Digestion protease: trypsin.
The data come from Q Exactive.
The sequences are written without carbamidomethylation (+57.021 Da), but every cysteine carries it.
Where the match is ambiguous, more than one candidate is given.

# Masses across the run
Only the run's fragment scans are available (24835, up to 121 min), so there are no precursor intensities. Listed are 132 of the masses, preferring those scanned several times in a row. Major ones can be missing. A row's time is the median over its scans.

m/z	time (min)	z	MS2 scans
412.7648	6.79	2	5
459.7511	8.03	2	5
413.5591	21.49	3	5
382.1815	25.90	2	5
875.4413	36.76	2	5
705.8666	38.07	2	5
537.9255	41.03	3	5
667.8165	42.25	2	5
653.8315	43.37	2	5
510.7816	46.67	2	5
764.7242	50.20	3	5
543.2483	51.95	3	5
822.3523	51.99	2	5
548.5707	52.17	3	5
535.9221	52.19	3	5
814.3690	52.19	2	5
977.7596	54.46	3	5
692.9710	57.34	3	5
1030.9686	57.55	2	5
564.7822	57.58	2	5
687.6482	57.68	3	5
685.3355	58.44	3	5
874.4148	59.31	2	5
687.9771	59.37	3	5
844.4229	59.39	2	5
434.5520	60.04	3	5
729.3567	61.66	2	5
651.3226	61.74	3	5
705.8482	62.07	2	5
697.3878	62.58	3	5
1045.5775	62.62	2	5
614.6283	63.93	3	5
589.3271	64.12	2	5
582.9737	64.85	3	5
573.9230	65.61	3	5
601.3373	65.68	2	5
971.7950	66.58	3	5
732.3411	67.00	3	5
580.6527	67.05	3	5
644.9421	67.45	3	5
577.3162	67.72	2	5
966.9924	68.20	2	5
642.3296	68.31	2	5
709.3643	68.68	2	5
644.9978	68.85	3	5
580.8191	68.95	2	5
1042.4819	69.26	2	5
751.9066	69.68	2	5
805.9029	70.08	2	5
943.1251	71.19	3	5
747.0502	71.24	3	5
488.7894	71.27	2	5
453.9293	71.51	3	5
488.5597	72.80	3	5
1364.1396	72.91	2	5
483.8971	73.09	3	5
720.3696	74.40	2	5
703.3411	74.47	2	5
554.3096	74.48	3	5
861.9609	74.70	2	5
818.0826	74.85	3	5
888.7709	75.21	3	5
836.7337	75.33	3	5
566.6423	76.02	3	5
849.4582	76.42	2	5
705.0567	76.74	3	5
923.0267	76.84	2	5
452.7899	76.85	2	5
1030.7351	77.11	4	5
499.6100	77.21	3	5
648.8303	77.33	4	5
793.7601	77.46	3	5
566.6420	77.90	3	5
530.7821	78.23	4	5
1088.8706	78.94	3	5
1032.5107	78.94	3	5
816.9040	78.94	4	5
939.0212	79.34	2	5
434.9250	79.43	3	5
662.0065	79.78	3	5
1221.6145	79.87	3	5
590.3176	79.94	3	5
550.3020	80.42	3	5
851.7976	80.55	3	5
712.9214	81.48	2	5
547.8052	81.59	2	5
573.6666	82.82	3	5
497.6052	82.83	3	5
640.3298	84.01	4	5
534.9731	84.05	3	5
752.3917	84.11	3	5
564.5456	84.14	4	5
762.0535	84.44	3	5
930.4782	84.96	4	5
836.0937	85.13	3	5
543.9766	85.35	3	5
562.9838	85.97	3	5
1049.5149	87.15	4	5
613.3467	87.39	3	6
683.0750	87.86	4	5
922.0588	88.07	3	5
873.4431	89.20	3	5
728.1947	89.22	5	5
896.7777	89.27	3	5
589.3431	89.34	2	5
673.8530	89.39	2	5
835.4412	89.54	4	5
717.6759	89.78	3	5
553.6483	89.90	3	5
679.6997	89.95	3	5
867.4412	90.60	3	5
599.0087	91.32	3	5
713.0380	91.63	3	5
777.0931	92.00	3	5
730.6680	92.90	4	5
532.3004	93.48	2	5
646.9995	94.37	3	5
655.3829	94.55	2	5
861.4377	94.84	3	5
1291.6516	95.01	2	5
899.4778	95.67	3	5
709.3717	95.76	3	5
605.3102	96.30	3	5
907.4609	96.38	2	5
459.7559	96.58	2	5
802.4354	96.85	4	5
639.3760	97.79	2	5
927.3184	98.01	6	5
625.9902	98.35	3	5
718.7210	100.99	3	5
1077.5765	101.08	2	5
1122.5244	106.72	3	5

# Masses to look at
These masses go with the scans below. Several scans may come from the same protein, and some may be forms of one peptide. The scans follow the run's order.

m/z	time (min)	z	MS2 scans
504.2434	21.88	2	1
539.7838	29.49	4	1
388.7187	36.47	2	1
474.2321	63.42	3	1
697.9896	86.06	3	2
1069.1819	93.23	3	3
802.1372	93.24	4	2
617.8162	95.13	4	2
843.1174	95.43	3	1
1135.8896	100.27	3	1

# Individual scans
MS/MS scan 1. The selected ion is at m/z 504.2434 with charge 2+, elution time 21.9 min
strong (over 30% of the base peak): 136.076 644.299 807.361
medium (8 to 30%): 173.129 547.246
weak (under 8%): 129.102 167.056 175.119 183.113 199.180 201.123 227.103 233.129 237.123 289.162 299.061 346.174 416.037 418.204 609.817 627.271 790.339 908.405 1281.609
Peak identities:
y(1)	175.119
y(2)	289.162
y(3)	418.204
y(4)	547.246
y(5)	644.299
y(6)	807.361
y(7)	908.405
b(2)	201.123
y(5)-NH3	627.271
y(6)-NH3	790.339
b(2)-H2O	183.113
b(3)-H2O	346.174
a(2)	173.129
int PE	227.103
imm Y	136.076
Candidate sequences: {"VTYPEENR": 0.99}

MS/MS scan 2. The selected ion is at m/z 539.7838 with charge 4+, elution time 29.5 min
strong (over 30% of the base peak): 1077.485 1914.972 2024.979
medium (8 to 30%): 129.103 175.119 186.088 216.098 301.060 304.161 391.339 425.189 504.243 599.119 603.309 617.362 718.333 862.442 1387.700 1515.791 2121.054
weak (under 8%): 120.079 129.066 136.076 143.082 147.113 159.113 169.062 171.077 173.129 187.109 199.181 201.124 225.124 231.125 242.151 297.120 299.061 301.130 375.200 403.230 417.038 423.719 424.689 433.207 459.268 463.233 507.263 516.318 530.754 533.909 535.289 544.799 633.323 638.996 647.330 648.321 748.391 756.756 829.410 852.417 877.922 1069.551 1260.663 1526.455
Peak identities:
y(1)	175.119
y(2)	304.161
y(3)	433.207
y(4)	504.243
y(5)	603.309
y(6)	718.333
y(7) 2+	423.719
y(12)	1387.700
y(12) 3+	463.233
y(13)	1515.791
y(17)	1914.972
y(17) 3+	638.996
b(2)	242.151
b(9)	1069.551
y(7)-NH3	829.410
b(2)-NH3	225.124
b(12)-NH3 2+	647.330
p-H2O 4+	535.289
int AG	129.066
int QG	186.088
int HY	301.130
imm Y	136.076
Candidate sequences: {"LQGQVDKHYAGLKDVAEER": 0.99}

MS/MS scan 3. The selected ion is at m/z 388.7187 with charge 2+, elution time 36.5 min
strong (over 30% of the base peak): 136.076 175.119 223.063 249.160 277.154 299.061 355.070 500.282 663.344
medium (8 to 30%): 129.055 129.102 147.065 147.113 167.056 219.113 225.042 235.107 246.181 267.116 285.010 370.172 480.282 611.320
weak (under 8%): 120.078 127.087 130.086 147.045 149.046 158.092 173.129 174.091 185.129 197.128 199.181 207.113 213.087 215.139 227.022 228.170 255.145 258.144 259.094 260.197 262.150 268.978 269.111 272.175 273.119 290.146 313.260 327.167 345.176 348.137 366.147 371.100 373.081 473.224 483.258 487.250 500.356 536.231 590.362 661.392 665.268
Peak identities: -
Candidate sequences: unassigned

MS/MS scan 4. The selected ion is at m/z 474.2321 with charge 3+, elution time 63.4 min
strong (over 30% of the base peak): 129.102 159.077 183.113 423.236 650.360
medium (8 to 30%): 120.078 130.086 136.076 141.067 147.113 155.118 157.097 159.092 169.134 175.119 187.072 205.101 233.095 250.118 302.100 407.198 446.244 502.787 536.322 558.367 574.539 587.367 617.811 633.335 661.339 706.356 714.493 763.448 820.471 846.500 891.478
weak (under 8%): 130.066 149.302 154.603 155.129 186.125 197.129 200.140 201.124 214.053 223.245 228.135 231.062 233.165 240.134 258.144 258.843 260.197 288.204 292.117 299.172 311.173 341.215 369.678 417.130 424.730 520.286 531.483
Peak identities:
y(1)	147.113
y(3)	407.198
y(4)	520.286
y(5)	706.356
y(7)	891.478
y(7) 2+	446.244
y(8) 2+	502.787
y(10) 2+	617.811
b(2)	187.072
b(3)	302.100
b(4)	417.130
y(1)-H2O	129.102
y(1)-NH3	130.086
y(2)-H2O	258.144
y(2)-NH3 2+	130.066
a(2)	159.077
imm W	159.092
Candidate sequences: {"DADDLGKWIMEK": 0.99}

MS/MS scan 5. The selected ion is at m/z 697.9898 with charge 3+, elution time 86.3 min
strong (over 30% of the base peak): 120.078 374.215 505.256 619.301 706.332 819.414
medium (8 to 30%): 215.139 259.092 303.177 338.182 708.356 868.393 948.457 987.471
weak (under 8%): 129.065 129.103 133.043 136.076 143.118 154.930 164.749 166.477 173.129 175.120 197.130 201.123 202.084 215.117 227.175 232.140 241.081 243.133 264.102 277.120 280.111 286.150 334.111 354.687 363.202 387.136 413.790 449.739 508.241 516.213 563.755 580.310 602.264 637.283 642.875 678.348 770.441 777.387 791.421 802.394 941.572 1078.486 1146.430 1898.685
Peak identities:
y(1)	175.120
y(2)	232.140
y(3)	303.177
y(4)	374.215
y(5)	505.256
y(6)	619.301
y(7)	706.332
y(8)	819.414
y(9)	948.457
b(2)	201.123
b(3)	338.182
b(5)	580.310
b(6) 2+	354.687
b(7)	868.393
b(8) 2+	508.241
b(10) 2+	637.283
y(2)-NH3	215.117
y(3)-NH3	286.150
y(8)-NH3	802.394
b(9)-H2O 2+	563.755
a(2)	173.129
int AG	129.065
int SN	202.084
int LE-CO	215.139
int EE-H2O	241.081
int LE	243.133
int EE	259.092
int FE	277.120
imm C(cam)	133.043
Candidate sequences: {"ISHLEQCFEELSNMAAGR": 0.99}

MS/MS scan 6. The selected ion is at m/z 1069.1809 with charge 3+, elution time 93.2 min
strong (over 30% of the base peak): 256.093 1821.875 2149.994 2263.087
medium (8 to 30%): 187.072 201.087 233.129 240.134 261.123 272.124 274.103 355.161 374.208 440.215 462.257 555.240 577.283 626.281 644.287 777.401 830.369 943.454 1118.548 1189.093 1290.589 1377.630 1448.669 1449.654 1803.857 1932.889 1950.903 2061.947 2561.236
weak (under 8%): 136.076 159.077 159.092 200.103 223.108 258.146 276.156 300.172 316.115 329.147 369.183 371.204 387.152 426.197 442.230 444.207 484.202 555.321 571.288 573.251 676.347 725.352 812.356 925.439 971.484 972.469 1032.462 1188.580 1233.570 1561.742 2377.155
Peak identities:
y(2)	276.156
y(4)	462.257
y(5)	577.283
y(6)	676.347
y(7)	777.401
y(9)	971.484
y(10)	1118.548
y(11)	1233.570
y(12)	1290.589
y(13)	1377.630
y(14)	1448.669
y(15)	1561.742
y(17)	1821.875
y(18)	1950.903
y(20)	2149.994
y(21)	2263.087
y(22) 2+	1188.580
b(2)	187.072
b(3)	274.103
b(5)	444.207
b(6)	573.251
b(7)	644.287
b(8)	830.369
b(9)	943.454
y(2)-H2O	258.146
y(17)-H2O	1803.857
y(18)-H2O	1932.889
y(19)-NH3	2061.947
b(3)-H2O	256.093
b(4)-H2O	355.161
b(5)-H2O	426.197
b(6)-H2O	555.240
b(7)-H2O	626.281
b(8)-H2O	812.356
b(9)-H2O	925.439
a(2)	159.077
int AQ	200.103
int AE	201.087
int PY-CO	233.129
int PY	261.123
int AEA	272.124
int WL	300.172
int AQE	329.147
int PYL	374.208
int IAQE	442.230
imm Y	136.076
imm W	159.092
Candidate sequences: {"DASVAEAWLIAQEPYLASGDFGHTVDSVEK": 0.99}

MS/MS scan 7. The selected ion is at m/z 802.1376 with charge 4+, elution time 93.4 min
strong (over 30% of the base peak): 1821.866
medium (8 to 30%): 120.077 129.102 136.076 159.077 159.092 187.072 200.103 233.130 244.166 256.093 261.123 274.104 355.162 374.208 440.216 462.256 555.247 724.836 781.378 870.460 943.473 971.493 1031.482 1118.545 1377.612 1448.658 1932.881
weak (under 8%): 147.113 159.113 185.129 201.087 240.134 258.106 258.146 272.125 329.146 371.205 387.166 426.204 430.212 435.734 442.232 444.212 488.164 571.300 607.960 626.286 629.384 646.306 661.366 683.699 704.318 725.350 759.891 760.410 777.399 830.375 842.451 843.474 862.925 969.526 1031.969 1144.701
The same neutral mass as scan 6, at another charge and at about the same time. Shared peaks include that scan's b(8), y(4), y(7), y(9), y(10), y(13), y(14) and y(17).
Peak identities:
y(1)	147.113
y(4)	462.256
y(7)	777.399
y(9)	971.493
y(10)	1118.545
y(13)	1377.612
y(14)	1448.658
y(14) 2+	724.836
y(15) 2+	781.378
y(17)	1821.866
y(17) 3+	607.960
b(2)	187.072
b(3)	274.104
b(5)	444.212
b(8)	830.375
y(1)-H2O	129.102
y(2)-H2O	258.146
y(18)-H2O	1932.881
y(19)-NH3 2+	1031.482
b(3)-H2O	256.093
b(4)-H2O	355.162
b(5)-H2O	426.204
b(6)-H2O	555.247
b(7)-H2O	626.286
a(2)	159.077
int IA	185.129
int AQ	200.103
int AE	201.087
int PY-CO	233.130
int QE	258.106
int PY	261.123
int AEA	272.125
int AQE	329.146
int AWL	371.205
int PYL	374.208
int EAW	387.166
int IAQE	442.232
imm Y	136.076
imm W	159.092
Candidate sequences: {"DASVAEAWLIAQEPYLASGDFGHTVDSVEK": 0.90}

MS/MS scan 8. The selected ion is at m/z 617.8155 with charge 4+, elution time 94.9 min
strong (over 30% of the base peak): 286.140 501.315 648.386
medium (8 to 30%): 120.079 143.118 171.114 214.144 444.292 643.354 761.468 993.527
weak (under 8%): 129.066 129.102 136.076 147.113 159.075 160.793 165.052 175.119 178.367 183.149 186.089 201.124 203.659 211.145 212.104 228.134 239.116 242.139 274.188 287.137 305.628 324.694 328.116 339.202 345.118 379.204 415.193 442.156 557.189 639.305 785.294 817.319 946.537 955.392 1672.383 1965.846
Peak identities:
y(1)	175.119
y(2)	274.188
y(4)	444.292
y(5)	501.315
y(6)	648.386
y(6) 2+	324.694
y(7)	761.468
y(9)	946.537
b(2)	171.114
b(3)	286.140
b(10)	955.392
y(12)-H2O 2+	643.354
a(2)	143.118
int TG	159.075
int PL-CO	183.149
int GQ	186.089
int PL	211.145
int GGP	212.104
int GGL	228.134
int QTG	287.137
int PDD	328.116
int PLQ	339.202
int QQTG	415.193
imm F	120.079
Candidate sequences: {"GLDLN[Deamidated]GGPDDPLQQTGQLFGGLVR": 0.90}

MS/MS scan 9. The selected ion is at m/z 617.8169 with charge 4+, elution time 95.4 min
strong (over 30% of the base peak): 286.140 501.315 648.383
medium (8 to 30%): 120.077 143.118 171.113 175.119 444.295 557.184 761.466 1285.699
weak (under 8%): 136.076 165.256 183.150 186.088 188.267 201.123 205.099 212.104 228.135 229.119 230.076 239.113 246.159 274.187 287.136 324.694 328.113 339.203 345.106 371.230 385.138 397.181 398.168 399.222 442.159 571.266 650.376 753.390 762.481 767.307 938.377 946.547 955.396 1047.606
The same precursor as scan 8 and at about the same time. Shared peaks include scan 8's y(1), y(2), y(4), y(5), y(6), y(6) 2+, y(7) and y(9).
Peak identities:
y(1)	175.119
y(2)	274.187
y(4)	444.295
y(5)	501.315
y(6)	648.383
y(6) 2+	324.694
y(7)	761.466
y(9)	946.547
y(10)	1047.606
b(2)	171.113
b(3)	286.140
b(4)	399.222
b(6)	571.266
b(10)	955.396
y(12)-H2O	1285.699
b(10)-NH3	938.377
a(2)	143.118
a(4)	371.230
int GQ	186.088
int LD-CO	201.123
int FG	205.099
int GGP	212.104
int GGL	228.135
int LD	229.119
int N[Deamidated]GG	230.076
int QTG	287.136
int PDD	328.113
int PLQ	339.203
int GPDD	385.138
Candidate sequences: {"GLDLN[Deamidated]GGPDDPLQQTGQLFGGLVR": 0.90}

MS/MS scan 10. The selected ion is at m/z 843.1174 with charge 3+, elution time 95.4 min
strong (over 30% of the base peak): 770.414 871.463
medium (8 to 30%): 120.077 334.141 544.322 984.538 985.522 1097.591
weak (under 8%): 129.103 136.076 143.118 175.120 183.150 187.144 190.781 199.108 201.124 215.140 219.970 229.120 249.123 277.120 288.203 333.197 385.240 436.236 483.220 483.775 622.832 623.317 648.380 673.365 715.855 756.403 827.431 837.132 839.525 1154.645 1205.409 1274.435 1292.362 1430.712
Peak identities:
y(1)	175.120
y(2)	288.203
y(5)	544.322
y(6)	673.365
y(7)	770.414
y(8)	871.463
y(8) 2+	436.236
y(9)	984.538
y(11)	1154.645
b(2)	229.120
b(7)	756.403
b(10)	1097.591
b(11) 2+	622.832
b(13)	1430.712
b(13) 2+	715.855
y(9)-H2O 2+	483.775
a(2)	201.124
int LT-CO	187.144
int TP	199.108
int LT	215.140
int FE-CO	249.123
int FE	277.120
int FEG	334.141
int PEGAQ	483.220
Candidate sequences: {"DINKVADDLLFEGLLTPEGAQIR": 0.99}

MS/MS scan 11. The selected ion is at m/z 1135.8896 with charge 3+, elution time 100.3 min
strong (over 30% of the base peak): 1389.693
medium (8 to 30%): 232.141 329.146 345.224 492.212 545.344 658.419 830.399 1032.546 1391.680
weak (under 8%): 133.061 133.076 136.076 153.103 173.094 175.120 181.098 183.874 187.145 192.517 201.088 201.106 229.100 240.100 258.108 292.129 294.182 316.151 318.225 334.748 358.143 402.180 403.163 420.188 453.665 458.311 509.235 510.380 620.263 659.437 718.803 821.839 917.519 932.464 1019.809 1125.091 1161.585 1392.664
Peak identities:
y(1)	175.120
y(2)	232.141
y(3)	345.224
y(4)	458.311
y(5)	545.344
y(6)	658.419
y(8)	917.519
y(9)	1032.546
y(10)	1161.585
y(12)	1389.693
b(2)	201.088
b(3)	329.146
b(4)	492.212
b(5)	620.263
b(7)	830.399
a(2)	173.094
int PM-CO	201.106
int PM	229.100
int EQ-H2O	240.100
int EQ	258.108
int QY	292.129
int SLD	316.151
int PME	358.143
int QYQ	420.188
imm Y	136.076
Candidate sequences: {"AEQYQPLTASVSLQNSLDAPMEDCVISILGR": 0.99}

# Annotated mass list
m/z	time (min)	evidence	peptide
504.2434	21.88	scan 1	VTYPEENR
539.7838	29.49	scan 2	LQGQVDKHYAGLKDVAEER
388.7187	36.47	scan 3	unassigned
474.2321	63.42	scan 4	DADDLGKWIMEK
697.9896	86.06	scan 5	ISHLEQCFEELSNMAAGR
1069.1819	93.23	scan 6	DASVAEAWLIAQEPYLASGDFGHTVDSVEK
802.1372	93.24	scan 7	DASVAEAWLIAQEPYLASGDFGHTVDSVEK
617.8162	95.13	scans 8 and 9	GLDLN[Deamidated]GGPDDPLQQTGQLFGGLVR
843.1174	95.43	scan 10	DINKVADDLLFEGLLTPEGAQIR
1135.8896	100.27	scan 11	AEQYQPLTASVSLQNSLDAPMEDCVISILGR